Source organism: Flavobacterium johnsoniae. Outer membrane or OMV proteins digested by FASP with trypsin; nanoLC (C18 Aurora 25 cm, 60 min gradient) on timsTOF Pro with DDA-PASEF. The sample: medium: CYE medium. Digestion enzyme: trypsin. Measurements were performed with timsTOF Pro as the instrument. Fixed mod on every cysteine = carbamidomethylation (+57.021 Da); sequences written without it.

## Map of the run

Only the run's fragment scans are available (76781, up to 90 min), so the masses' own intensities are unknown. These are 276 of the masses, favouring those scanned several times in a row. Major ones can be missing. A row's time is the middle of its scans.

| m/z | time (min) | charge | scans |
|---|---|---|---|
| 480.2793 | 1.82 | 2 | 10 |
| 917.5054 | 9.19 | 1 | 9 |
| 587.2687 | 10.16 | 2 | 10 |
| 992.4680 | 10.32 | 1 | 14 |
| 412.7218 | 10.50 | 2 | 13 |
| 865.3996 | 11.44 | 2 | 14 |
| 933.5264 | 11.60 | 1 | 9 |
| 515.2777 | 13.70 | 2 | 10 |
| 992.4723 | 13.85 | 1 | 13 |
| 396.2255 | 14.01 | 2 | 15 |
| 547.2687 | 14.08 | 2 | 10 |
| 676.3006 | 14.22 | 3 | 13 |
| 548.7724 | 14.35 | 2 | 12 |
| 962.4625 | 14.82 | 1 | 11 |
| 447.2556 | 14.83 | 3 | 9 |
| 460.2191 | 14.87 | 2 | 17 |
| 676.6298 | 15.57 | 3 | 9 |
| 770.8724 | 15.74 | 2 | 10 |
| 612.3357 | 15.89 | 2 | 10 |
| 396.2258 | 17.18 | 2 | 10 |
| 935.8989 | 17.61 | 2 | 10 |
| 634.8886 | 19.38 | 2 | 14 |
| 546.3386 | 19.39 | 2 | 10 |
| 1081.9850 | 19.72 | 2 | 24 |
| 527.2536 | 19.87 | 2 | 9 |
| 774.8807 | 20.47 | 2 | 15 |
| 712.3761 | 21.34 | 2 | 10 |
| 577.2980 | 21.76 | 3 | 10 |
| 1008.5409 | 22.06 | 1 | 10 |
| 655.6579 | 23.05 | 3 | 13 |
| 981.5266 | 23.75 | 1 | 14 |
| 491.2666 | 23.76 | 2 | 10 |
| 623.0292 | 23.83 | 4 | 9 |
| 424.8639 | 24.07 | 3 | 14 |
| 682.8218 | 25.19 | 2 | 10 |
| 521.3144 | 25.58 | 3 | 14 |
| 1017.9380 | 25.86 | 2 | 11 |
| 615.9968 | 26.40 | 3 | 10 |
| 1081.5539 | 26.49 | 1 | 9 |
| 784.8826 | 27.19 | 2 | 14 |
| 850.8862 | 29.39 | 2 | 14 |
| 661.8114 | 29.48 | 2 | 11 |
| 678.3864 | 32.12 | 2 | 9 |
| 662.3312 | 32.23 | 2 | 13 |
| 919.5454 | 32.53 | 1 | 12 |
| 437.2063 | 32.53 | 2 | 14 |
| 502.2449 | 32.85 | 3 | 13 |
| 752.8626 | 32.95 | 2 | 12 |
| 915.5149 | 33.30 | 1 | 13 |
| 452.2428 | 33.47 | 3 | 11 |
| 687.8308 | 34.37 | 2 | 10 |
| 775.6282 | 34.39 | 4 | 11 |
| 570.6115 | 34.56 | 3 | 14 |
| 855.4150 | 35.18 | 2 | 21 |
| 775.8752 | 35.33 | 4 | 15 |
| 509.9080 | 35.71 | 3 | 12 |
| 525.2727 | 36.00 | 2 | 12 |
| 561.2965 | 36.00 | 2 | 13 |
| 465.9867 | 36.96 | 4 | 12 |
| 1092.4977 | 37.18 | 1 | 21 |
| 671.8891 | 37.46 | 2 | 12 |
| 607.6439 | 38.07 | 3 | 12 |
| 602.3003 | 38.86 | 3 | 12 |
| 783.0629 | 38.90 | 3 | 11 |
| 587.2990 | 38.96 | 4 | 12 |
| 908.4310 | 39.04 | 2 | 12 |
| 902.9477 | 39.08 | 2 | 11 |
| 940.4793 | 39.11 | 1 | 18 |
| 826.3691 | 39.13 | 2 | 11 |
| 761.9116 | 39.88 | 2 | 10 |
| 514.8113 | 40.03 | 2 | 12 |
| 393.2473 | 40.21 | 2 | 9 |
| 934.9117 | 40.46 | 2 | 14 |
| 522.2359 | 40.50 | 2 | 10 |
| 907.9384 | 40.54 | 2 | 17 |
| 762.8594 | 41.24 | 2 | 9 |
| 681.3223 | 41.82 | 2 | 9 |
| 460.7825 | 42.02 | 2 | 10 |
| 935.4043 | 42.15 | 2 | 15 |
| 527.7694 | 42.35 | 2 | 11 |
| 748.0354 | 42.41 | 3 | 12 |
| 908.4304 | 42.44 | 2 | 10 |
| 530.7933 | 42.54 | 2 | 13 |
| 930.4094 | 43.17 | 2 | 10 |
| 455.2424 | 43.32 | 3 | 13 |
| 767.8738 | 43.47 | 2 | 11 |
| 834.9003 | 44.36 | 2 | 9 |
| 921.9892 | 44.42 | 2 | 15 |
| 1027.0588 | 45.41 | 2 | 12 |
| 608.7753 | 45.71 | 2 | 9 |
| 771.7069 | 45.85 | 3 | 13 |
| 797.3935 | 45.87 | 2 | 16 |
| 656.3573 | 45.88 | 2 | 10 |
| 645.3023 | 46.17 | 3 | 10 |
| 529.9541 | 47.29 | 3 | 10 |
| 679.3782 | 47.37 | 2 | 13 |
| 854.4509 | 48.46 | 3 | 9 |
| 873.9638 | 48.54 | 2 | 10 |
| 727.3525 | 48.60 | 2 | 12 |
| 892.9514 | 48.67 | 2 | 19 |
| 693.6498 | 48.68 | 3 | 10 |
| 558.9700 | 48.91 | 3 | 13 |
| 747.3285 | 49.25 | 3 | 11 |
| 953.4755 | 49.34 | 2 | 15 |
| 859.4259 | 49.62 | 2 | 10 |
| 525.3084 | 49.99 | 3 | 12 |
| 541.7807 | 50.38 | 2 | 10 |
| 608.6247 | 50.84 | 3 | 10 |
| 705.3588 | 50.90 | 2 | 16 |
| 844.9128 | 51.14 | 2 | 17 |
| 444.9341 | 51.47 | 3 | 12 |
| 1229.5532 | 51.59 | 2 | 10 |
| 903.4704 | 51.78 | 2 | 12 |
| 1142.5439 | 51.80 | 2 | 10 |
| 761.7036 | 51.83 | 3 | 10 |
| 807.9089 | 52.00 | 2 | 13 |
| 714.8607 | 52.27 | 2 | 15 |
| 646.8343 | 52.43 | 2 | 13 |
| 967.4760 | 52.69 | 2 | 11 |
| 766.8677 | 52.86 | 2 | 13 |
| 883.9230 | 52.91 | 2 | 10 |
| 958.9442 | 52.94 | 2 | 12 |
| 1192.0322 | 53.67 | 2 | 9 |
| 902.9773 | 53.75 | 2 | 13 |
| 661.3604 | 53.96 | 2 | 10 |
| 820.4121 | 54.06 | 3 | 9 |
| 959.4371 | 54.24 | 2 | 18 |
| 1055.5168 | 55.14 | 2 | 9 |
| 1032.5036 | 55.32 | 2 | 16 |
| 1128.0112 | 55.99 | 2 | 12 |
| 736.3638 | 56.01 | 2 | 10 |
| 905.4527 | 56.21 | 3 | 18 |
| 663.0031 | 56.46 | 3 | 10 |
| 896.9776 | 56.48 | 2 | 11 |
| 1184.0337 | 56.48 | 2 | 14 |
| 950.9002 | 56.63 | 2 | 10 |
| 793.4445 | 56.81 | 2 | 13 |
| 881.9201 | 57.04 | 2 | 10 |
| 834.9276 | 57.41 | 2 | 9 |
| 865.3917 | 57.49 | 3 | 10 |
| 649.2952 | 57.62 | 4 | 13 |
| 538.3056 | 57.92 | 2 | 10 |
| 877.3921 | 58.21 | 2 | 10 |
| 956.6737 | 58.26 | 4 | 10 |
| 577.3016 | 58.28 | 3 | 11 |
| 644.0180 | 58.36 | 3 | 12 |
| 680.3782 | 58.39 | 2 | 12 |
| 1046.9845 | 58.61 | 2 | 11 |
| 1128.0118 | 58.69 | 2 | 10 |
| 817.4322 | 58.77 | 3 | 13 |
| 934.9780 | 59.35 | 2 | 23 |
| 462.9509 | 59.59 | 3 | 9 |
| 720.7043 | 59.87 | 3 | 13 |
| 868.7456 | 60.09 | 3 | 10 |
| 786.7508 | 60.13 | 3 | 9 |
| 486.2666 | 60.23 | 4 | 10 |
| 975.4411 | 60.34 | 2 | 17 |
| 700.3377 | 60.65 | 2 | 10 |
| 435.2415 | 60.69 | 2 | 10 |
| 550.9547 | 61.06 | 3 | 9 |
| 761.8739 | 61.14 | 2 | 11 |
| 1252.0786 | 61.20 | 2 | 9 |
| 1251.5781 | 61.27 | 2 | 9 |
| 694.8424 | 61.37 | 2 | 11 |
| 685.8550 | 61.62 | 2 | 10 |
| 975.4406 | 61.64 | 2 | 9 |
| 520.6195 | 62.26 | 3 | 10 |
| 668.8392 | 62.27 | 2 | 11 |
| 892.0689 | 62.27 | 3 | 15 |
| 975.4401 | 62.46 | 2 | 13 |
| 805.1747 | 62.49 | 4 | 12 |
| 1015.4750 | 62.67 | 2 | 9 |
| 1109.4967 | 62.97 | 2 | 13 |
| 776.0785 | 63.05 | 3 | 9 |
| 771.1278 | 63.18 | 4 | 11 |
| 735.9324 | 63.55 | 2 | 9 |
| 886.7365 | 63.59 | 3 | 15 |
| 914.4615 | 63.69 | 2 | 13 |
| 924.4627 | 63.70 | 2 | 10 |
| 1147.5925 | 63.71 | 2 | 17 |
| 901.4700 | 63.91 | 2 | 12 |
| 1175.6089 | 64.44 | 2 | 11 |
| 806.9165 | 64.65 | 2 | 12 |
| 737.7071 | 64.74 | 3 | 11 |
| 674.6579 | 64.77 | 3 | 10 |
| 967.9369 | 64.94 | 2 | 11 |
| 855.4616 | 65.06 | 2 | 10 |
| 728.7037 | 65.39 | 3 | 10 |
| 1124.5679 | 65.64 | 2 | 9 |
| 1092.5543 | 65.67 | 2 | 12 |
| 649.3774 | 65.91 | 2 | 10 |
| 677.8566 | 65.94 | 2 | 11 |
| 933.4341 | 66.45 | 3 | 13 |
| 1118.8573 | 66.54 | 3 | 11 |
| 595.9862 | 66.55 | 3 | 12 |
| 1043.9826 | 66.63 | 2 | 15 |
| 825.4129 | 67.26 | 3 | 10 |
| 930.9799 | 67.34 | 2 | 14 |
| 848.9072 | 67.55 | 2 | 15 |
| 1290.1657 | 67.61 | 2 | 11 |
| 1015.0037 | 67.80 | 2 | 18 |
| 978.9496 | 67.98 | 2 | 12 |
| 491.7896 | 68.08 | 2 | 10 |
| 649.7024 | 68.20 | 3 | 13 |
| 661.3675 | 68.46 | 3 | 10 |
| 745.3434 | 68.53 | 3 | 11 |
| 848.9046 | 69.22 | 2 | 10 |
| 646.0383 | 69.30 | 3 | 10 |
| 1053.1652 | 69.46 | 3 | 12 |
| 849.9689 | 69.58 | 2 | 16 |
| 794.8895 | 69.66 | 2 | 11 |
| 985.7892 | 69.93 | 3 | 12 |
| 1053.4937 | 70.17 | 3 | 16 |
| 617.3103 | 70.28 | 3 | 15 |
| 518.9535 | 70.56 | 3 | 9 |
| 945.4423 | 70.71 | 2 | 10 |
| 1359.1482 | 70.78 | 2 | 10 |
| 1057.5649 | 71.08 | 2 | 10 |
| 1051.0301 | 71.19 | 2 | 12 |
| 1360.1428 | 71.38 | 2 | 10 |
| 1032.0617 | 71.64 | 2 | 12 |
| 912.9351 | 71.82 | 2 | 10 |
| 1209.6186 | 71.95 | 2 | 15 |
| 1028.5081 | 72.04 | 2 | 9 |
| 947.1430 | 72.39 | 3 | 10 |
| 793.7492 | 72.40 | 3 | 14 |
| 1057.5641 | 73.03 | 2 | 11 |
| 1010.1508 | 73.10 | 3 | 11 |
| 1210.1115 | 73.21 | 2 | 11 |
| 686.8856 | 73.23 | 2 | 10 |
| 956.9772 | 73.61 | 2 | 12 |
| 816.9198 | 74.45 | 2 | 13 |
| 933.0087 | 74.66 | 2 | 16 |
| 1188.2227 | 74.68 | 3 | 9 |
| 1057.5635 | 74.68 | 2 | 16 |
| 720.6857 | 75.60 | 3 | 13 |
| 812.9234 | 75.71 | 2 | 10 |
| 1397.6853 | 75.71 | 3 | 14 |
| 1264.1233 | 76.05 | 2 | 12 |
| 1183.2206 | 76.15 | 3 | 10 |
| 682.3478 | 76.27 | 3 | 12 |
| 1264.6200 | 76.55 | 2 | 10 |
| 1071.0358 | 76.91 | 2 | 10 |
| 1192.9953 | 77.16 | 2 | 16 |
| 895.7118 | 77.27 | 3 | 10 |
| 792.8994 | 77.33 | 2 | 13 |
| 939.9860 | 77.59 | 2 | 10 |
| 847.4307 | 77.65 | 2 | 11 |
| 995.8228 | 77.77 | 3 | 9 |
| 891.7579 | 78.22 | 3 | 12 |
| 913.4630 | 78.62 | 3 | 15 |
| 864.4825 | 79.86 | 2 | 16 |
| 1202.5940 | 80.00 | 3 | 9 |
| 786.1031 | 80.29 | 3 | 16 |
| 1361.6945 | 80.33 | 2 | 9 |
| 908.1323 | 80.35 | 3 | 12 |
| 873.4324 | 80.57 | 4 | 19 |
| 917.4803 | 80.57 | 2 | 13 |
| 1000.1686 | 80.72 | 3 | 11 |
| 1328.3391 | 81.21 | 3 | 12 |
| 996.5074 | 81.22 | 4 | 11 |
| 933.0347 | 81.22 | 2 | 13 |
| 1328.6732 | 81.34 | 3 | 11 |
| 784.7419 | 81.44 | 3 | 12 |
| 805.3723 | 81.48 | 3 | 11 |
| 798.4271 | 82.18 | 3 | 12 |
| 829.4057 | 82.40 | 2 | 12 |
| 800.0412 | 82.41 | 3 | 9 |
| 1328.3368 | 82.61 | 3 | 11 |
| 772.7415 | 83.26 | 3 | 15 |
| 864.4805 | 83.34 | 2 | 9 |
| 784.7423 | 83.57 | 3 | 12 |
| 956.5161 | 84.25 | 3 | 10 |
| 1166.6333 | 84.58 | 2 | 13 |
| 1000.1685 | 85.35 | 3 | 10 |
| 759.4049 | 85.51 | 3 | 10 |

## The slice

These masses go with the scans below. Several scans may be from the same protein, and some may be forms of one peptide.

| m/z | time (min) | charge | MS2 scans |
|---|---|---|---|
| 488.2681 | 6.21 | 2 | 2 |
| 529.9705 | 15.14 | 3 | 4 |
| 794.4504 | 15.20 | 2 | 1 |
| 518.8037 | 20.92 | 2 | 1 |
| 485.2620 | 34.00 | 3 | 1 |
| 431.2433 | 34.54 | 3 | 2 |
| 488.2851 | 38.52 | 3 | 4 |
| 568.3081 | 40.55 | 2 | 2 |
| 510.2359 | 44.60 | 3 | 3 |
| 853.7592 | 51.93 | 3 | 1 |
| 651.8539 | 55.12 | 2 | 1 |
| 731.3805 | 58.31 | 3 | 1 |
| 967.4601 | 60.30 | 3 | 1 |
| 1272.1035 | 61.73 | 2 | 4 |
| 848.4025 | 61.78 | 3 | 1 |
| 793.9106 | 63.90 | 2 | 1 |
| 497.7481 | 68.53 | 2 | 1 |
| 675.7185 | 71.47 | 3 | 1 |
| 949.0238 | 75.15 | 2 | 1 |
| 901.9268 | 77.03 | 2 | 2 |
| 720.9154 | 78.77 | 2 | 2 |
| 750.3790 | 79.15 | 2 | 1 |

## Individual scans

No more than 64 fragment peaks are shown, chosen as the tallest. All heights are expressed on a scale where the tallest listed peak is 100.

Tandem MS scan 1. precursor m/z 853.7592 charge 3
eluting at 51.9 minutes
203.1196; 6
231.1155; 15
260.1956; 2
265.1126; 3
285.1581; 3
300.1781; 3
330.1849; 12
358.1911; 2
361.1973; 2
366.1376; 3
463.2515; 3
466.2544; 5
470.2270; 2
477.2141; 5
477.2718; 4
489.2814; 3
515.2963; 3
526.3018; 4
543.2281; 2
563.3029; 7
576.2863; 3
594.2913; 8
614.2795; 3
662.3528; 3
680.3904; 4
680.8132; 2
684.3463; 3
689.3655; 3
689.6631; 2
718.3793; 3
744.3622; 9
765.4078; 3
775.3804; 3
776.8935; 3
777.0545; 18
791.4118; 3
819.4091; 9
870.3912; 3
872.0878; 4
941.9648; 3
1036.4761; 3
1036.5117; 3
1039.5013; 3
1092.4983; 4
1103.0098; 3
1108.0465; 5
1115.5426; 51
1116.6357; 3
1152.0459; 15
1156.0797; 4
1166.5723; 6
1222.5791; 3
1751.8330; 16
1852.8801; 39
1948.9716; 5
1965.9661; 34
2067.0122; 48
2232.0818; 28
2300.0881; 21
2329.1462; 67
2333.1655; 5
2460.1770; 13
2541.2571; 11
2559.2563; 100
Peak identities:
| m/z | ion |
|---|---|
| 203.1196 | a2+ |
| 231.1155 | b2+ |
| 260.1956 | y2+ |
| 330.1849 | b3+ |
| 477.2718 | VYTL internal |
| 563.3029 | y5+ |
| 576.2863 | b5-H2O+ |
| 594.2913 | b5+ |
| 689.3655 | b6-H2O+ |
| 775.3804 | y14++ |
| 777.0545 | y21+++ |
| 791.4118 | y7+ |
| 1115.5426 | y20++ |
| 1156.0797 | y21-H2O++ |
| 1751.8330 | y16+ |
| 1852.8801 | y17+ |
| 1965.9661 | y18+ |
| 2067.0122 | y19+ |
| 2300.0881 | b21+ |
| 2329.1462 | y21+ |
| 2460.1770 | y22+ |
| 2559.2563 | p+ |
Rank 1: VMVYTLTDSDTNKDGKIDTSDIK (99%)
Source protein: EF-hand domain-containing protein (SAMN05444388_10398, A0A1M5KIX2)

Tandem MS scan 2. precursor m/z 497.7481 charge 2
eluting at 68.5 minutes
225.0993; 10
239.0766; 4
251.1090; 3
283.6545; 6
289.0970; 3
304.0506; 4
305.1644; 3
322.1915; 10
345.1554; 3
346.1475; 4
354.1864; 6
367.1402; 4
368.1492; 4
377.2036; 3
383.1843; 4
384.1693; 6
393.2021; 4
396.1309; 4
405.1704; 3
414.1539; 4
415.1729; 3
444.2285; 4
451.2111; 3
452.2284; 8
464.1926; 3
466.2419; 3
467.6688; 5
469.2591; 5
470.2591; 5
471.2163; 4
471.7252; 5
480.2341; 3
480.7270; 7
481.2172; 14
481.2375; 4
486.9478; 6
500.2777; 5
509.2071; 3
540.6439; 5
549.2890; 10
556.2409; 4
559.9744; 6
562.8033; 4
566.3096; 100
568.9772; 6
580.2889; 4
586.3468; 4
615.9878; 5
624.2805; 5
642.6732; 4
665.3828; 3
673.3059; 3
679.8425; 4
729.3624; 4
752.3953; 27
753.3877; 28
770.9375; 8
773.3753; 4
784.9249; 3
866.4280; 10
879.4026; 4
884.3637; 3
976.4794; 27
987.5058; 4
Peak identities:
| m/z | ion |
|---|---|
| 225.0993 | b2-H2O+ |
| 283.6545 | y4++ |
| 305.1644 | y2-NH3+ |
| 322.1915 | y2+ |
| 452.2284 | y3-NH3+ |
| 469.2591 | y3+ |
| 509.2071 | b4-NH3+ |
| 549.2890 | y4-NH3+ |
| 566.3096 | y4+ |
| 673.3059 | b5+ |
| 752.3953 | y5+ |
| 866.4280 | y6+ |
Rank 1: QNWPFFR (99%)
Source protein: Nitrilase/cyanide hydratase and apolipoprotein N-acyltransferase (Fjoh_3416, A5FEE2)

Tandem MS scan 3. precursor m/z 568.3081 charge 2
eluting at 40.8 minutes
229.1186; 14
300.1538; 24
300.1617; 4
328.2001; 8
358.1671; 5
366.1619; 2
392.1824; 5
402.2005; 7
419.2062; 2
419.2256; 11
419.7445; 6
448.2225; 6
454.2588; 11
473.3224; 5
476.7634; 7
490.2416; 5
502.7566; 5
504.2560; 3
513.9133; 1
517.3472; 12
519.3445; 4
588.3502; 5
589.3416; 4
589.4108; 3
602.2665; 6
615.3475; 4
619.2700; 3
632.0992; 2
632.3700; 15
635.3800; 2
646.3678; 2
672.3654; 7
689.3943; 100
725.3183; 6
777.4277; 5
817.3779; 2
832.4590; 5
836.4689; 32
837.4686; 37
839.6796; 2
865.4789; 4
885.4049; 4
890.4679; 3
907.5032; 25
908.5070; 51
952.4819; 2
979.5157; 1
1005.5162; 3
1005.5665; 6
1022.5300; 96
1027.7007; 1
Peak identities:
| m/z | ion |
|---|---|
| 229.1186 | b2+ |
| 300.1538 | b3+ |
| 454.2588 | y8++ |
| 502.7566 | y9-H2O++ |
| 517.3472 | y4+ |
| 615.3475 | y5-NH3+ |
| 619.2700 | b6+ |
| 632.3700 | y5+ |
| 672.3654 | y6-NH3+ |
| 689.3943 | y6+ |
| 836.4689 | y7+ |
| 890.4679 | y8-NH3+ |
| 907.5032 | y8+ |
| 1005.5162 | y9-NH3+ |
| 1022.5300 | y9+ |
Rank 1: IDAFGDITKR (99%)
Source protein: Nitrilase/cyanide hydratase and apolipoprotein N-acyltransferase (Fjoh_3416, A5FEE2)

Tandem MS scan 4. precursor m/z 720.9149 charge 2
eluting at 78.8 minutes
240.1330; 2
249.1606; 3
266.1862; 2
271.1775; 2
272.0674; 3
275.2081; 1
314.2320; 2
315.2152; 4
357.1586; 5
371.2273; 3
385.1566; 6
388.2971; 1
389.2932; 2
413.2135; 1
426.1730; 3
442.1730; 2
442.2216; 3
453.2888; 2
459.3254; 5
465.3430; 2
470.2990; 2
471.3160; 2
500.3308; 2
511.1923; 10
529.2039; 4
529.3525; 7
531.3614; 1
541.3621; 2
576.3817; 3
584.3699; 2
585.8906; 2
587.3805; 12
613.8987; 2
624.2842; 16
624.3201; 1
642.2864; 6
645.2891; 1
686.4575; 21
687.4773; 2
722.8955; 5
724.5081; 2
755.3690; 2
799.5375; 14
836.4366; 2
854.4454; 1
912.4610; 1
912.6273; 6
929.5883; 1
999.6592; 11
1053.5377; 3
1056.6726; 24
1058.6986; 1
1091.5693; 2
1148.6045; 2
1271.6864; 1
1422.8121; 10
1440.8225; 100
Peak identities:
| m/z | ion |
|---|---|
| 275.2081 | y2+ |
| 371.2273 | y8++ |
| 388.2971 | y3+ |
| 459.3254 | y4+ |
| 587.3805 | y6+ |
| 836.4366 | b8-H2O+ |
| 854.4454 | b8+ |
| 1053.5377 | b11+ |
| 1148.6045 | b12-H2O+ |
| 1440.8225 | p+ |
Rank 1: LKPETMPGGAALKK (90%)
Source protein: Sulfatase (BKM63_22515, A0A1J7CJ24)

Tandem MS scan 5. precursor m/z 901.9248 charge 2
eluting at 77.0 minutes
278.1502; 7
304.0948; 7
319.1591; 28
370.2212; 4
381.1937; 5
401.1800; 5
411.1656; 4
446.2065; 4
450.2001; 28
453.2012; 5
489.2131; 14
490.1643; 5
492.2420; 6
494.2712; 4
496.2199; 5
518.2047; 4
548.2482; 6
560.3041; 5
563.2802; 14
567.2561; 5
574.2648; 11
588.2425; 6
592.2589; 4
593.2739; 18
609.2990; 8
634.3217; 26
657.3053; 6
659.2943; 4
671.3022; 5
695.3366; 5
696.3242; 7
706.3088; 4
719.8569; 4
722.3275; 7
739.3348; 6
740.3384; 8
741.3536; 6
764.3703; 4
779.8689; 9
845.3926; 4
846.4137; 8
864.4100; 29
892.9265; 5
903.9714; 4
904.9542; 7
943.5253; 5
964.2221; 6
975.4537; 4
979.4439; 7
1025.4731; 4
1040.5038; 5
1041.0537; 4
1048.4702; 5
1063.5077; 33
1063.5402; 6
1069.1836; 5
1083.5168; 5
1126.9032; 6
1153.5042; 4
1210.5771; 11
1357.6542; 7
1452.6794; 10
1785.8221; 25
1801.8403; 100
Peak identities:
| m/z | ion |
|---|---|
| 319.1591 | y3+ |
| 864.4100 | y8+ |
| 892.9265 | p-H2O++ |
| 979.4439 | y9+ |
Rank 1: VM[+15.9949]VYTLTDSDTNKDGK (60%)
Source protein: EF-hand domain-containing protein (SAMN05444388_10398, A0A1M5KIX2), if the peptide is right

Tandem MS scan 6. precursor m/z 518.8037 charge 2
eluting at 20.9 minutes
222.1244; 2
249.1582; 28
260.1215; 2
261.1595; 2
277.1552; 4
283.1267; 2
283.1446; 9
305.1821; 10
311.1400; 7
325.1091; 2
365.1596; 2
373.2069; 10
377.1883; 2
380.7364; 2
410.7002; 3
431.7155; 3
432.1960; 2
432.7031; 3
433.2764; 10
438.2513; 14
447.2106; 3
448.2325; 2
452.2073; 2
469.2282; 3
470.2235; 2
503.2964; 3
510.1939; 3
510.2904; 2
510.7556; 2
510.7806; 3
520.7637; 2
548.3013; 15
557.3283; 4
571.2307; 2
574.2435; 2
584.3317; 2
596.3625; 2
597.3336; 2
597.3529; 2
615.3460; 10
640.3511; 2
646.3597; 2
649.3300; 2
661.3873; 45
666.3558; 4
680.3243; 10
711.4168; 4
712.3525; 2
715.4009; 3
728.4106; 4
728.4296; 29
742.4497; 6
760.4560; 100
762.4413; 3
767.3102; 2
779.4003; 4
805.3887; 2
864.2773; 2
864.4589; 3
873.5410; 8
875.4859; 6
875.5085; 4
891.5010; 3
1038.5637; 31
Peak identities:
| m/z | ion |
|---|---|
| 249.1582 | a2+ |
| 277.1552 | b2+ |
| 305.1821 | y3+ |
| 433.2764 | y4+ |
| 510.2904 | p-NH3++ |
| 548.3013 | y5+ |
| 661.3873 | y6+ |
| 715.4009 | b6-NH3+ |
| 742.4497 | y7-H2O+ |
| 760.4560 | y7+ |
| 873.5410 | y8+ |
Rank 1: YIVIDKTGK (99%)
Source protein: Alkyl hydroperoxide reductase/ Thiol specific antioxidant/ Mal allergen (Fjoh_3503, A5FE43)

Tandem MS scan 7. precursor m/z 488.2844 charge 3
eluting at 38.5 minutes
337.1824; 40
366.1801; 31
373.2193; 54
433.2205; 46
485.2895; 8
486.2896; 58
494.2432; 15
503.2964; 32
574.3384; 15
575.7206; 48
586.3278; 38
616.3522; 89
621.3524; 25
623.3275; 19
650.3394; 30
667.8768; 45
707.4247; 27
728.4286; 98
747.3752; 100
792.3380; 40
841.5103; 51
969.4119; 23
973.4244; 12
Peak identities:
| m/z | ion |
|---|---|
| 373.2193 | y3+ |
| 485.2895 | y8++ |
| 667.8768 | y11++ |
| 728.4286 | y6+ |
| 841.5103 | y7+ |
Rank 1: KVEHQIIELPTR (90%)
Source protein: Transcriptional regulator, LacI family (SAMN05444388_101691, A0A1M6QD13)

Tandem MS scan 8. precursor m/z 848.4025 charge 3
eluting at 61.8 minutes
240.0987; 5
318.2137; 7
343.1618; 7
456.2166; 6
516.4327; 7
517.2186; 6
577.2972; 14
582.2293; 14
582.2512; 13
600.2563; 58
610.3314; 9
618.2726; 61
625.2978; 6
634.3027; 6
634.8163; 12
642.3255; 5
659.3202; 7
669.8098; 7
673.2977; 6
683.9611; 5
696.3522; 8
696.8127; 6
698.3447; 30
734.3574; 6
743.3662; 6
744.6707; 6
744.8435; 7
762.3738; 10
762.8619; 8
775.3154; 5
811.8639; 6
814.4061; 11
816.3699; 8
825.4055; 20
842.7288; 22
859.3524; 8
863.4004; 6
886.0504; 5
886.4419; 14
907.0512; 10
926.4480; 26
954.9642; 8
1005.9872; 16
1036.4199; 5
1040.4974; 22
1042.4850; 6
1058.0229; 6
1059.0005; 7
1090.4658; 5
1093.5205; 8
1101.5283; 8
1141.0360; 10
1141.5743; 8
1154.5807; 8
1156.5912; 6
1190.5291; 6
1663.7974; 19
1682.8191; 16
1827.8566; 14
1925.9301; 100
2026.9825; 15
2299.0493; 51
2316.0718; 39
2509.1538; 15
Peak identities:
| m/z | ion |
|---|---|
| 343.1618 | b3+ |
| 517.2186 | b5+ |
| 577.2972 | y10++ |
| 600.2563 | b6-H2O+ |
| 618.2726 | b6+ |
| 625.2978 | y11-H2O++ |
| 634.3027 | y11++ |
| 659.3202 | PFGTQQ internal |
| 696.3522 | y6+ |
| 698.3447 | y12++ |
| 734.3574 | y20+++ |
| 762.3738 | y13++ |
| 825.4055 | y7+ |
| 842.7288 | p-NH3+++ |
| 926.4480 | y8+ |
| 954.9642 | y17-NH3++ |
| 1040.4974 | y9+ |
| 1663.7974 | y15-H2O+ |
| 1925.9301 | y17+ |
| 2026.9825 | y18+ |
| 2299.0493 | y21-NH3+ |
| 2316.0718 | y21+ |
Rank 1: NIDSSTPFGTQQNLNTESYEGIK (99%)
Source protein: Glutamate synthase domain-containing protein 2 (SAMN05444388_105155, A0A1M5NX10)

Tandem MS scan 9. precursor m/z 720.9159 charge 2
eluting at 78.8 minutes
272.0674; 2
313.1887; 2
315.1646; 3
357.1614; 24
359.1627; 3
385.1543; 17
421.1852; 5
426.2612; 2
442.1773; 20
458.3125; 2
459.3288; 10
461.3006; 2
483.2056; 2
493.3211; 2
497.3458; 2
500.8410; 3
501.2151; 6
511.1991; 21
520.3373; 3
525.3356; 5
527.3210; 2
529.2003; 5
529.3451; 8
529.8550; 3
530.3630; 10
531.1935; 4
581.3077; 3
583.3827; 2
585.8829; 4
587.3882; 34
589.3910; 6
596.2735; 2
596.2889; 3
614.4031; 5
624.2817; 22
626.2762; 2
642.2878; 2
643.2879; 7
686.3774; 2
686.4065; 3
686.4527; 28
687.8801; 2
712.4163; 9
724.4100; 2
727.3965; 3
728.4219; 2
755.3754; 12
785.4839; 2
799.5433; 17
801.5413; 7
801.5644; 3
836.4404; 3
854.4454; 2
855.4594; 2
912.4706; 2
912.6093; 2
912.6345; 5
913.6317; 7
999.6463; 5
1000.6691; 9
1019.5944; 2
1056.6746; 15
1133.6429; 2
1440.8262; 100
The same precursor as scan 4 and at about the same time. Recurring here: scan 4's b8+, y4+ and y6+.
Peak identities:
| m/z | ion |
|---|---|
| 459.3288 | y4+ |
| 530.3630 | y5+ |
| 587.3882 | y6+ |
| 712.4163 | p-NH3++ |
| 836.4404 | b8-H2O+ |
| 854.4454 | b8+ |
| 855.4594 | y9-NH3+ |
| 1440.8262 | p+ |
Rank 1: LKPETMPGGAALKK (60%)
Source protein: Sulfatase (BKM63_22515, A0A1J7CJ24), if the peptide is right

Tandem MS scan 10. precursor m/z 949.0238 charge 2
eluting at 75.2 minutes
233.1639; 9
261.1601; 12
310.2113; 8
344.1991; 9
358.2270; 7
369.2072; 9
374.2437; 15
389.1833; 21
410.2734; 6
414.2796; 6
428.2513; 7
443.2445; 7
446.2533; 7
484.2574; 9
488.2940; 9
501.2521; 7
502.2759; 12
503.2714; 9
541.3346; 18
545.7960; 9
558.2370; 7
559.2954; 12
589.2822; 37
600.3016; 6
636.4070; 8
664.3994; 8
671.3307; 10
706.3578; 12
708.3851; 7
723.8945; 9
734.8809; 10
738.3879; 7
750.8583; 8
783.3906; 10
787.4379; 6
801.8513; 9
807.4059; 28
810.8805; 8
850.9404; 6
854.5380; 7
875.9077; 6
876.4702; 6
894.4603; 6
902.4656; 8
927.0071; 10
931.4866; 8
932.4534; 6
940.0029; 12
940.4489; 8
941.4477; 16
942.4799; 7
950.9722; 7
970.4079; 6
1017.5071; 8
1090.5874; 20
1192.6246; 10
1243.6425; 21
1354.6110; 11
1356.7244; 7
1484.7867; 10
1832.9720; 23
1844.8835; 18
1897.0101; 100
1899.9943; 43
Peak identities:
| m/z | ion |
|---|---|
| 374.2437 | y3+ |
| 541.3346 | b5+ |
| 600.3016 | y5-NH3+ |
| 787.4379 | y7+ |
| 902.4656 | y8+ |
| 1243.6425 | y11+ |
| 1356.7244 | y12+ |
| 1484.7867 | y13+ |
Rank 1: ISVIQLNLNDVAENNLK (90%)
Source protein: Nitrilase/cyanide hydratase and apolipoprotein N-acyltransferase (Fjoh_3416, A5FEE2)

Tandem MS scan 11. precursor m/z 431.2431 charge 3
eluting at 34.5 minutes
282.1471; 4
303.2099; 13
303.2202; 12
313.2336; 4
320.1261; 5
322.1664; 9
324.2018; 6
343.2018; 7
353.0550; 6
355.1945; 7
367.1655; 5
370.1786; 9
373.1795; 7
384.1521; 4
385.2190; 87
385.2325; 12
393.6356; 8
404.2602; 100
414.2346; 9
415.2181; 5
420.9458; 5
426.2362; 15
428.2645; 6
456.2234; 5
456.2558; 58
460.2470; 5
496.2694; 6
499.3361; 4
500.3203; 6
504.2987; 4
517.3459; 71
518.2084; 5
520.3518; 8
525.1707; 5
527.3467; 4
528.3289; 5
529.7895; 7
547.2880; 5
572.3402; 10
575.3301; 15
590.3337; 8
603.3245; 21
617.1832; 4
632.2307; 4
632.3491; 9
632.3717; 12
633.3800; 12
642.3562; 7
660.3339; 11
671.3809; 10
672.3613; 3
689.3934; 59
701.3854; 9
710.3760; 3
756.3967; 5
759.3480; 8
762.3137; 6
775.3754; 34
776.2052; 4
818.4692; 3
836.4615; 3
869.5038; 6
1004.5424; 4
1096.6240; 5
Against scan 3, the neutral mass is about 156.11 Da heavier. The peaks in common include that scan's y4+, y5+, y6+ and y7+. Moved by the same mass: scan 3's b2+ to 385.2190 (b3+ here), b3+ to 456.2558 (b4+ here), b6+ to 775.3754 (b7+ here).
Peak identities:
| m/z | ion |
|---|---|
| 303.2099 | y2+ |
| 320.1261 | FGD internal |
| 322.1664 | b6-NH3++ |
| 385.2190 | b3+ |
| 404.2602 | y3+ |
| 428.2645 | a4+ |
| 456.2558 | b4+ |
| 499.3361 | y4-H2O+ |
| 500.3203 | y4-NH3+ |
| 517.3459 | y4+ |
| 575.3301 | a5+ |
| 603.3245 | b5+ |
| 632.3717 | y5+ |
| 671.3809 | y6-H2O+ |
| 672.3613 | y6-NH3+ |
| 689.3934 | y6+ |
| 775.3754 | b7+ |
| 836.4615 | y7+ |
Rank 1: RIDAFGDITKR (99%)
Source protein: Nitrilase/cyanide hydratase and apolipoprotein N-acyltransferase (Fjoh_3416, A5FEE2)

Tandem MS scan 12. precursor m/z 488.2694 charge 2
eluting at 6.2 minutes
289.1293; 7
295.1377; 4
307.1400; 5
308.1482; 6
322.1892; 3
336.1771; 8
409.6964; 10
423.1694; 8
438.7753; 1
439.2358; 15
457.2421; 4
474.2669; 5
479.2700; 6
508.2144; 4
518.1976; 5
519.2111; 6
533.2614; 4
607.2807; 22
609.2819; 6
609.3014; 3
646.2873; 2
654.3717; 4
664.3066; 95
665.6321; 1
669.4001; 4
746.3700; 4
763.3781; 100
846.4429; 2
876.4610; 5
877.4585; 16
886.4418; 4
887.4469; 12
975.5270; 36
Peak identities:
| m/z | ion |
|---|---|
| 295.1377 | y5-H2O++ |
| 307.1400 | y2+ |
| 479.2700 | p-H2O++ |
| 607.2807 | y5+ |
| 646.2873 | y6-H2O+ |
| 664.3066 | y6+ |
| 669.4001 | b7+ |
| 763.3781 | y7+ |
| 876.4610 | y8+ |
| 975.5270 | p+ |
Rank 1: VLVGGKDCK (99%)
Source protein: Glutamate synthase domain-containing protein 2 (SAMN05444388_105155, A0A1M5NX10)

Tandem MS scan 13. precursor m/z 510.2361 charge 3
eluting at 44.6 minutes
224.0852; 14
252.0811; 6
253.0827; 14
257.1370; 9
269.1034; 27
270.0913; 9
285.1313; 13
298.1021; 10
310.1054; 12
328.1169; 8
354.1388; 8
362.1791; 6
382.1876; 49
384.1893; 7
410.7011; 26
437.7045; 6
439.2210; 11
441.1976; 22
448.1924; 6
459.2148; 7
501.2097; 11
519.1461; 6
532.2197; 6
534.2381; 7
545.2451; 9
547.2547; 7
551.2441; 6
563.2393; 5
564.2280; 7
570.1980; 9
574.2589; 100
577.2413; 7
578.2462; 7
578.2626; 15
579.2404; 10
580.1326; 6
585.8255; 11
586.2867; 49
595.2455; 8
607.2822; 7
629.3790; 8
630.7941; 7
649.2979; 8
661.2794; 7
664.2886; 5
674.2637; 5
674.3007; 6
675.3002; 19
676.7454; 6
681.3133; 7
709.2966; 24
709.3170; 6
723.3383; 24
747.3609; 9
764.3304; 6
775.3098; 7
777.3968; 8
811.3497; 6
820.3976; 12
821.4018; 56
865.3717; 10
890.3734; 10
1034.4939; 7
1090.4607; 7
Peak identities:
| m/z | ion |
|---|---|
| 269.1034 | b2+ |
| 285.1313 | y4-NH3++ |
| 362.1791 | y5++ |
| 382.1876 | b3+ |
| 410.7011 | y6++ |
| 439.2210 | y3+ |
| 441.1976 | IPDD internal |
| 459.2148 | y7-H2O++ |
| 545.2451 | PHFY internal |
| 574.2589 | y9++ |
| 577.2413 | HFYE internal |
| 586.2867 | y4+ |
| 630.7941 | y10++ |
| 709.2966 | b6+ |
| 723.3383 | y5+ |
| 820.3976 | y6+ |
| 1090.4607 | b9+ |
Rank 1: MHIPDDPHFYEK (99%)
Source protein: Nitrilase/cyanide hydratase and apolipoprotein N-acyltransferase (Fjoh_3416, A5FEE2)

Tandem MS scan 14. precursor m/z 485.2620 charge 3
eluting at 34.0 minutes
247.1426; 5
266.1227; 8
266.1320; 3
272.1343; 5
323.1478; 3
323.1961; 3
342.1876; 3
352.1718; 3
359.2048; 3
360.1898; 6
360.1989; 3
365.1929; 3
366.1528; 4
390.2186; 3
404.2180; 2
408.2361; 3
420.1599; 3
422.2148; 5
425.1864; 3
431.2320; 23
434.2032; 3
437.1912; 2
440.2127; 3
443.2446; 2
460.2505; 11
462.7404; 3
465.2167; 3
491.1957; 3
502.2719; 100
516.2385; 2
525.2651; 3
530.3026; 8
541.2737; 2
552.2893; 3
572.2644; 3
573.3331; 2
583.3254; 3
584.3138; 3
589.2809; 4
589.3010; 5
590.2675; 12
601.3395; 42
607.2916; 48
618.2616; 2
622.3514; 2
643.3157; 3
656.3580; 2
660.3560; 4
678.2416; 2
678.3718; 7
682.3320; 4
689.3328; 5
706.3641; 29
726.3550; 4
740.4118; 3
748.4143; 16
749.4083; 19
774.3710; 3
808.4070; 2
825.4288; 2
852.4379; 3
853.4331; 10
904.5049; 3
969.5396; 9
Peak identities:
| m/z | ion |
|---|---|
| 247.1426 | VF internal |
| 266.1227 | b3+ |
| 272.1343 | y2-NH3+ |
| 342.1876 | y3-H2O+ |
| 360.1989 | y3+ |
| 365.1929 | b4+ |
| 431.2320 | y4+ |
| 502.2719 | y5+ |
| 584.3138 | y6-NH3+ |
| 589.2809 | b7-H2O+ |
| 590.2675 | b7-NH3+ |
| 601.3395 | y6+ |
| 607.2916 | b7+ |
| 678.3718 | a8+ |
| 689.3328 | b8-NH3+ |
| 706.3641 | b8+ |
| 748.4143 | y7+ |
| 853.4331 | b9+ |
| 904.5049 | y9+ |
Rank 1: GHAVANGVFVAAANR (99%)
Source protein: Nitrilase/cyanide hydratase and apolipoprotein N-acyltransferase (Fjoh_3416, A5FEE2)

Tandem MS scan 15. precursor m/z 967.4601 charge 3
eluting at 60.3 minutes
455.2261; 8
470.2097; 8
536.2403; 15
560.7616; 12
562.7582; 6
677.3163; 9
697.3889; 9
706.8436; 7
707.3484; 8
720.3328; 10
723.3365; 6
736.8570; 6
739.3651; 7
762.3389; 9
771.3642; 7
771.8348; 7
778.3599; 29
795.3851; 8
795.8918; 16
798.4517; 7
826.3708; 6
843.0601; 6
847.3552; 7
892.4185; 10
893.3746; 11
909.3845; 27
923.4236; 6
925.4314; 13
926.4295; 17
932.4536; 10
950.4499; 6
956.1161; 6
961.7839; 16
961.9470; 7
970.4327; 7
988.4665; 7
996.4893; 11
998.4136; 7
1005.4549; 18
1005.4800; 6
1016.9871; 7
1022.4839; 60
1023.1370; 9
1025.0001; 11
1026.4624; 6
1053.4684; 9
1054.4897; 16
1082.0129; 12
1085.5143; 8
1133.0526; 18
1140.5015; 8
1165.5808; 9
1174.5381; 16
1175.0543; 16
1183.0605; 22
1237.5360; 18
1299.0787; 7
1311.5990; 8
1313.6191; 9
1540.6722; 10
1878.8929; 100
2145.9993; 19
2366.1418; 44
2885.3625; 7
Peak identities: nothing assigned
Rank 1: not identified

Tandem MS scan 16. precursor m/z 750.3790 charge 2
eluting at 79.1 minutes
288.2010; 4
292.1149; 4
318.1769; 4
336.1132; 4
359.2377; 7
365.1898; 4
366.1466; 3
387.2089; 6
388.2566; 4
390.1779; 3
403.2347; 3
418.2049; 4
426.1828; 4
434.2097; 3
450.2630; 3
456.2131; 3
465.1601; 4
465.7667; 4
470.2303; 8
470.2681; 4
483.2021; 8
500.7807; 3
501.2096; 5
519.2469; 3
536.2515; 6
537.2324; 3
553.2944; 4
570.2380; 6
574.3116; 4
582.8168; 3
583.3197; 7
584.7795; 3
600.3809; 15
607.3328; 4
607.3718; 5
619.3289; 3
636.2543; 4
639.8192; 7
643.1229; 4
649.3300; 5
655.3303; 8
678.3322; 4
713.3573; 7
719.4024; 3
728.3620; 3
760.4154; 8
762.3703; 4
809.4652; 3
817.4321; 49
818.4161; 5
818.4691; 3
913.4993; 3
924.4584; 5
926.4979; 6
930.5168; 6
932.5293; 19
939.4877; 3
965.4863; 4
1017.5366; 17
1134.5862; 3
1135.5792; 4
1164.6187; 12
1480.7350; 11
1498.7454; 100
Peak identities:
| m/z | ion |
|---|---|
| 288.2010 | y2+ |
| 359.2377 | y3+ |
| 366.1466 | MFS internal |
| 426.1828 | FMF internal |
| 465.7667 | y8++ |
| 470.2681 | y4-NH3+ |
| 483.2021 | b4+ |
| 570.2380 | b5+ |
| 582.8168 | y10++ |
| 600.3809 | y5+ |
| 639.8192 | y11-NH3++ |
| 713.3573 | y12-NH3++ |
| 760.4154 | y6+ |
| 817.4321 | y7+ |
| 913.4993 | y8-NH3+ |
| 930.5168 | y8+ |
| 1017.5366 | y9+ |
| 1164.6187 | y10+ |
Rank 1: GFMFSLGCIQALR (99%)
Source protein: Glutamate synthase domain-containing protein 2 (SAMN05444388_105155, A0A1M5NX10)

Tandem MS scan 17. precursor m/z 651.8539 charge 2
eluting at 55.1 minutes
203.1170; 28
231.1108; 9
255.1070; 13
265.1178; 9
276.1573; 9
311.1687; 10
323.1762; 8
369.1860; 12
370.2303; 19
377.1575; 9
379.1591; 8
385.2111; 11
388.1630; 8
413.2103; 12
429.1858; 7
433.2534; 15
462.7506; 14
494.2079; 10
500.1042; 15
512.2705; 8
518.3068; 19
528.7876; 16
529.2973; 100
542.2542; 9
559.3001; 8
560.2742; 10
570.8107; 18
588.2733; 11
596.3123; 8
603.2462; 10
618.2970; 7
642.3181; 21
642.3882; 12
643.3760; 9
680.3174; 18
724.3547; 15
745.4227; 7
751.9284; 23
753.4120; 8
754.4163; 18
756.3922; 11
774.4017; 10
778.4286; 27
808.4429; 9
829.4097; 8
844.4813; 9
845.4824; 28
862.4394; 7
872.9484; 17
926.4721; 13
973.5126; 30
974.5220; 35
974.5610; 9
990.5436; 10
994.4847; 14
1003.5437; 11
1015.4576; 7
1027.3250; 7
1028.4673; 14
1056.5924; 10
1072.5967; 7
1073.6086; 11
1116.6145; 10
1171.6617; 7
Peak identities:
| m/z | ion |
|---|---|
| 276.1573 | y2+ |
| 512.2705 | y5-NH3+ |
| 529.2973 | y5+ |
| 542.2542 | b5-H2O+ |
| 560.2742 | b5+ |
| 642.3882 | y6+ |
| 756.3922 | b7-H2O+ |
| 774.4017 | b7+ |
| 844.4813 | y8+ |
| 973.5126 | y9+ |
| 974.5220 | y9+ isotope |
| 1072.5967 | y10+ |
| 1171.6617 | y11+ |
Rank 1: MVVETTIPGVEK (99%)
Source protein: Fumarate hydratase class II (fumC, A5FAJ1)

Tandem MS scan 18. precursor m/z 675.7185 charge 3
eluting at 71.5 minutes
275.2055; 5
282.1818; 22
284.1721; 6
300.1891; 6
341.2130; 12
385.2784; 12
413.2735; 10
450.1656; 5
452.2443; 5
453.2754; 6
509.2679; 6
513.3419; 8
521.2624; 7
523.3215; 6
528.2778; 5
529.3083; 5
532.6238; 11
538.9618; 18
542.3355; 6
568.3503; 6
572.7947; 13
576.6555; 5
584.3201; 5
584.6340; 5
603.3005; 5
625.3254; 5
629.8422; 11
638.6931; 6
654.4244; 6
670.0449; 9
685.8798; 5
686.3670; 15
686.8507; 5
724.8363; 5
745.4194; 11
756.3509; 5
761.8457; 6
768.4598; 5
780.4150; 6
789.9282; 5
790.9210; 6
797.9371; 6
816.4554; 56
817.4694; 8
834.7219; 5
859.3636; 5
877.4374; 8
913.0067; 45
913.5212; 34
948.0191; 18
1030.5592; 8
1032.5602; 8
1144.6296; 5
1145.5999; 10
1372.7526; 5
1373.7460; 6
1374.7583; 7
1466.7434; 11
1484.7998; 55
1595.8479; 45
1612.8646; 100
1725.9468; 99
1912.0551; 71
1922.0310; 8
Against scan 10, this peptide measures about 128.10 Da heavier. Shifted by that mass: that scan's y8+ to 1030.5592 (y9+ here), y12+ to 1484.7998 (y13+ here), y13+ to 1612.8646 (y14+ here).
Peak identities:
| m/z | ion |
|---|---|
| 275.2055 | y2+ |
| 282.1818 | b3-H2O+ |
| 300.1891 | b3+ |
| 385.2784 | a4+ |
| 413.2735 | b4+ |
| 523.3215 | b5-H2O+ |
| 572.7947 | y10++ |
| 654.4244 | b6+ |
| 670.0449 | p-NH3+++ |
| 686.3670 | y12++ |
| 745.4194 | y6+ |
| 768.4598 | b7+ |
| 797.9371 | y14-H2O++ |
| 816.4554 | y7+ |
| 913.0067 | y16++ |
| 948.0191 | y17-NH3++ |
| 1030.5592 | y9+ |
| 1484.7998 | y13+ |
| 1595.8479 | y14-NH3+ |
| 1612.8646 | y14+ |
| 1725.9468 | y15+ |
| 1912.0551 | y17+ |
Rank 1: ISVIQLNLNDVAENNLKK (99%)
Source protein: Nitrilase/cyanide hydratase and apolipoprotein N-acyltransferase (Fjoh_3416, A5FEE2)

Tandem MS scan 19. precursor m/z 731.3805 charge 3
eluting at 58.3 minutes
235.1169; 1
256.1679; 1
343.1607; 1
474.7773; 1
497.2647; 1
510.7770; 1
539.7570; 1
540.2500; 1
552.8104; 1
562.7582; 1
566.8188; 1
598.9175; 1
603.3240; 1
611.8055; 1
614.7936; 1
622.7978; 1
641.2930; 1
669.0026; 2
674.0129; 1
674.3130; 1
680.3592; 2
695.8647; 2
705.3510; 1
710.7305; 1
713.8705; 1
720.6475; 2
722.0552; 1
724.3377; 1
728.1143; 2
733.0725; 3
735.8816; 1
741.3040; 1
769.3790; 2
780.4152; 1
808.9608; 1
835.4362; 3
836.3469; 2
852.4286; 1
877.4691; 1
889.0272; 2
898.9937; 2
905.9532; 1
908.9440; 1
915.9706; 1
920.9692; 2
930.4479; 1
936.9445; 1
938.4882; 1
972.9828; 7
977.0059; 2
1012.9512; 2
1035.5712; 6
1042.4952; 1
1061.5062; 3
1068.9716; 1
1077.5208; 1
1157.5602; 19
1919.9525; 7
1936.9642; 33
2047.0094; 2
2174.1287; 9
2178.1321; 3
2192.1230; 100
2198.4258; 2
Peak identities:
| m/z | ion |
|---|---|
| 256.1679 | b3+ |
| 474.7773 | b9++ |
| 566.8188 | b11++ |
| 622.7978 | y12++ |
| 735.8816 | y14++ |
| 769.3790 | y7+ |
| 835.4362 | b8+ |
| 972.9828 | b19++ |
| 1035.5712 | b10+ |
| 1042.4952 | y10-H2O+ |
| 1157.5602 | y11+ |
| 1919.9525 | y18-NH3+ |
| 1936.9642 | y18+ |
| 2192.1230 | p+ |
Rank 1: GVVPHTMILSPPGHTAFSDTK (90%)
Source protein: Glutamate synthase domain-containing protein 2 (SAMN05444388_105155, A0A1M5NX10)

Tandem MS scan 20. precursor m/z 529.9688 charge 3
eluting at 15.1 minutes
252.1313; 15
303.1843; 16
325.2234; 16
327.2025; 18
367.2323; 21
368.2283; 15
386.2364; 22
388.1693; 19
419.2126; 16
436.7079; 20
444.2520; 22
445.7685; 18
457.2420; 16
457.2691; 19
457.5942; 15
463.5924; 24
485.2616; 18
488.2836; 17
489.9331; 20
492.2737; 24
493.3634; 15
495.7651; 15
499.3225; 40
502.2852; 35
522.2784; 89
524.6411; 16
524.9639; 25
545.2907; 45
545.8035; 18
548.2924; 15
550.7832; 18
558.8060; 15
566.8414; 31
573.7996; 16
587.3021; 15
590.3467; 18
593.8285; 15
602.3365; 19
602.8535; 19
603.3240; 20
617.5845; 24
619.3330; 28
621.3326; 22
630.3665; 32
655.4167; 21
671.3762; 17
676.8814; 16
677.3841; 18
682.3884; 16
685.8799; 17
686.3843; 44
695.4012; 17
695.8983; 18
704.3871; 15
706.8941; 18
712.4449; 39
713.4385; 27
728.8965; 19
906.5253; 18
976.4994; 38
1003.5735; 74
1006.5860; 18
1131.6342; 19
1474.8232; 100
Peak identities:
| m/z | ion |
|---|---|
| 327.2025 | GGVL internal |
| 367.2323 | GVLP internal |
| 368.2283 | y4-H2O+ |
| 386.2364 | y4+ |
| 457.2420 | b5+ |
| 492.2737 | y16+++ |
| 495.7651 | b11++ |
| 499.3225 | y5+ |
| 502.2852 | y11++ |
| 545.2907 | b12++ |
| 630.3665 | y14++ |
| 655.4167 | y7+ |
| 676.8814 | b15-H2O++ |
| 677.3841 | b15-H2O++ isotope |
| 682.3884 | b7+ |
| 685.8799 | b15++ |
| 695.4012 | y8-NH3+ |
| 712.4449 | y8+ |
| 728.8965 | y16-H2O++ |
| 906.5253 | y10+ |
| 1003.5735 | y11+ |
| 1474.8232 | y16+ |
Rank 1: LSQGAKPGHGGVLPAAK (99%)
Source protein: Glutamate synthase domain-containing protein 2 (SAMN05444388_105155, A0A1M5NX10)

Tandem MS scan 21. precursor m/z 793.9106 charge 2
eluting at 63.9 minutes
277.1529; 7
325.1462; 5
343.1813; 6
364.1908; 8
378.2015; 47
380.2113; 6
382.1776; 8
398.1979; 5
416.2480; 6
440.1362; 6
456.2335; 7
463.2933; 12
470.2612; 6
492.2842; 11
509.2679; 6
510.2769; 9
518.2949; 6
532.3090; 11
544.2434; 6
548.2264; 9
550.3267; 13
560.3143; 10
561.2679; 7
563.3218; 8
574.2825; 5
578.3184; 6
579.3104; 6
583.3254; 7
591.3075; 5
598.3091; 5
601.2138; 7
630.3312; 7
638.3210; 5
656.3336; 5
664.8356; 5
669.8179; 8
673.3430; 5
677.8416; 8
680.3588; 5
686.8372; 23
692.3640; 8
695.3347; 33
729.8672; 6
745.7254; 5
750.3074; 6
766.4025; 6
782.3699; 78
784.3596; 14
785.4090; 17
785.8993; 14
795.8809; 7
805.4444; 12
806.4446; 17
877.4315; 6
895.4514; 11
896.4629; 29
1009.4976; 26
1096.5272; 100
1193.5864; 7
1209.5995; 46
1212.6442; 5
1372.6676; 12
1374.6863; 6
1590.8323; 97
Peak identities:
| m/z | ion |
|---|---|
| 277.1529 | LY internal |
| 378.2015 | b3+ |
| 509.2679 | y4+ |
| 550.3267 | a5+ |
| 560.3143 | b5-H2O+ |
| 578.3184 | b5+ |
| 638.3210 | y5+ |
| 677.8416 | y12-H2O++ |
| 686.8372 | y12++ |
| 692.3640 | b6+ |
| 695.3347 | y6+ |
| 782.3699 | y7+ |
| 785.4090 | p-NH3++ |
| 805.4444 | b7+ |
| 877.4315 | y8-H2O+ |
| 895.4514 | y8+ |
| 1009.4976 | y9+ |
| 1096.5272 | y10+ |
| 1209.5995 | y11+ |
| 1372.6676 | y12+ |
Rank 1: TLYLSNISGENFTK (99%)
Source protein: EF-hand domain-containing protein (SAMN05444388_10398, A0A1M5KIX2)

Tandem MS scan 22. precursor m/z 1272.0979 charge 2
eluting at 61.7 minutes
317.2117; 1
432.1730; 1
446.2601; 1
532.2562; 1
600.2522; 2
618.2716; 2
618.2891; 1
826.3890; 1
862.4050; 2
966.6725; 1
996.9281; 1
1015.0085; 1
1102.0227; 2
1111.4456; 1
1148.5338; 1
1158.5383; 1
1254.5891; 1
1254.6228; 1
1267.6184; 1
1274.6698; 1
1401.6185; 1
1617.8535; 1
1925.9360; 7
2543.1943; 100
Peak identities:
| m/z | ion |
|---|---|
| 446.2601 | y4+ |
| 600.2522 | b6-H2O+ |
| 618.2716 | b6+ |
| 862.4050 | b8+ |
| 1148.5338 | b11+ |
| 1158.5383 | y21++ |
| 1267.6184 | y11+ |
| 1925.9360 | y17+ |
| 2543.1943 | p+ |
Rank 1: NIDSSTPFGTQQNLNTESYEGIK (90%)
Source protein: Glutamate synthase domain-containing protein 2 (SAMN05444388_105155, A0A1M5NX10)

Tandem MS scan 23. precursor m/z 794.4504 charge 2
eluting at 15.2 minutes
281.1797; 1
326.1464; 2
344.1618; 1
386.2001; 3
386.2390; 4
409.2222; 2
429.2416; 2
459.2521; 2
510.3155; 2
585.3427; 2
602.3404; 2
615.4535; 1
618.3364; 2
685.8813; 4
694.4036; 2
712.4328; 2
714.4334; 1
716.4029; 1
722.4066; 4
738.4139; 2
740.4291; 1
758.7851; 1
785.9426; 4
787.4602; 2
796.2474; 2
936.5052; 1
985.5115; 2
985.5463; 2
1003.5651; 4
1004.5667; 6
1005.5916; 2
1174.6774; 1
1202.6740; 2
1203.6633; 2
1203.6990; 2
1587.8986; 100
The same neutral mass as scan 20, at another charge and at about the same time. Recurring here: scan 20's b15++, y4+, y8+ and y11+.
Peak identities:
| m/z | ion |
|---|---|
| 386.2001 | b4+ |
| 386.2390 | y4+ |
| 585.3427 | b6+ |
| 685.8813 | b15++ |
| 694.4036 | y15++ |
| 712.4328 | y8+ |
| 785.9426 | p-NH3++ |
| 1003.5651 | y11+ |
| 1202.6740 | b13+ |
| 1587.8986 | p+ |
Rank 1: LSQGAKPGHGGVLPAAK (90%)
Source protein: Glutamate synthase domain-containing protein 2 (SAMN05444388_105155, A0A1M5NX10)

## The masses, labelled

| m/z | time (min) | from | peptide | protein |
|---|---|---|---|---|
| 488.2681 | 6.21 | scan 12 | VLVGGKDCK | Glutamate synthase domain-containing protein 2 (A0A1M5NX10) |
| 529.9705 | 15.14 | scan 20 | LSQGAKPGHGGVLPAAK | Glutamate synthase domain-containing protein 2 (A0A1M5NX10) |
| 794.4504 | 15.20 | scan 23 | LSQGAKPGHGGVLPAAK | Glutamate synthase domain-containing protein 2 (A0A1M5NX10) |
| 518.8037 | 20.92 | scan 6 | YIVIDKTGK | Alkyl hydroperoxide reductase/ Thiol specific antioxidant/ Mal allergen (A5FE43) |
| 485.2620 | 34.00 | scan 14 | GHAVANGVFVAAANR | Nitrilase/cyanide hydratase and apolipoprotein N-acyltransferase (A5FEE2) |
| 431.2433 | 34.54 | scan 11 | RIDAFGDITKR | Nitrilase/cyanide hydratase and apolipoprotein N-acyltransferase (A5FEE2) |
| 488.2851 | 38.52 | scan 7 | KVEHQIIELPTR | Transcriptional regulator, LacI family (A0A1M6QD13) |
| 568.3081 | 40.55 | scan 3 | IDAFGDITKR | Nitrilase/cyanide hydratase and apolipoprotein N-acyltransferase (A5FEE2) |
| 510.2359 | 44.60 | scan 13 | MHIPDDPHFYEK | Nitrilase/cyanide hydratase and apolipoprotein N-acyltransferase (A5FEE2) |
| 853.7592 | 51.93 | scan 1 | VMVYTLTDSDTNKDGKIDTSDIK | EF-hand domain-containing protein (A0A1M5KIX2) |
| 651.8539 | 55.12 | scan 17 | MVVETTIPGVEK | fumC |
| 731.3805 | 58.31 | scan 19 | GVVPHTMILSPPGHTAFSDTK | Glutamate synthase domain-containing protein 2 (A0A1M5NX10) |
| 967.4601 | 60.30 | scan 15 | unassigned | - |
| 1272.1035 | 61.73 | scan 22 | NIDSSTPFGTQQNLNTESYEGIK | Glutamate synthase domain-containing protein 2 (A0A1M5NX10) |
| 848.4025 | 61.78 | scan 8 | NIDSSTPFGTQQNLNTESYEGIK | Glutamate synthase domain-containing protein 2 (A0A1M5NX10) |
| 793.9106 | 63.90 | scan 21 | TLYLSNISGENFTK | EF-hand domain-containing protein (A0A1M5KIX2) |
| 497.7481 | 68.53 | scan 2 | QNWPFFR | Nitrilase/cyanide hydratase and apolipoprotein N-acyltransferase (A5FEE2) |
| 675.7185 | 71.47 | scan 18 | ISVIQLNLNDVAENNLKK | Nitrilase/cyanide hydratase and apolipoprotein N-acyltransferase (A5FEE2) |
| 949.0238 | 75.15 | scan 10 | ISVIQLNLNDVAENNLK | Nitrilase/cyanide hydratase and apolipoprotein N-acyltransferase (A5FEE2) |
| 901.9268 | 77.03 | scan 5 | VM[+15.9949]VYTLTDSDTNKDGK (uncertain) | EF-hand domain-containing protein (A0A1M5KIX2), if the peptide is right |
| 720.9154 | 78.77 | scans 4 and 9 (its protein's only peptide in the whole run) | LKPETMPGGAALKK | Sulfatase (A0A1J7CJ24) (rests on one peptide) |
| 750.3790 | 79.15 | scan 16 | GFMFSLGCIQALR | Glutamate synthase domain-containing protein 2 (A0A1M5NX10) |

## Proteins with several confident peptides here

- Scans 1 and 21: 2 peptides of EF-hand domain-containing protein (SAMN05444388_10398, A0A1M5KIX2). These scans cover residues 151-187 of its 247 residues. Scan 5 may belong here too.
- Scans 2, 3, 10, 11, 13, 14 and 18: 7 peptides of Nitrilase/cyanide hydratase and apolipoprotein N-acyltransferase (Fjoh_3416, A5FEE2). These scans cover residues 8-25, 119-130, 205-219, 273-279 and 282-292 of its 296 residues.
- Scans 8, 12, 16, 19, 20, 22 and 23: 5 peptides of Glutamate synthase domain-containing protein 2 (SAMN05444388_105155, A0A1M5NX10). These scans cover residues 100-122, 137-145, 239-255, 265-285 and 406-418 of its 504 residues.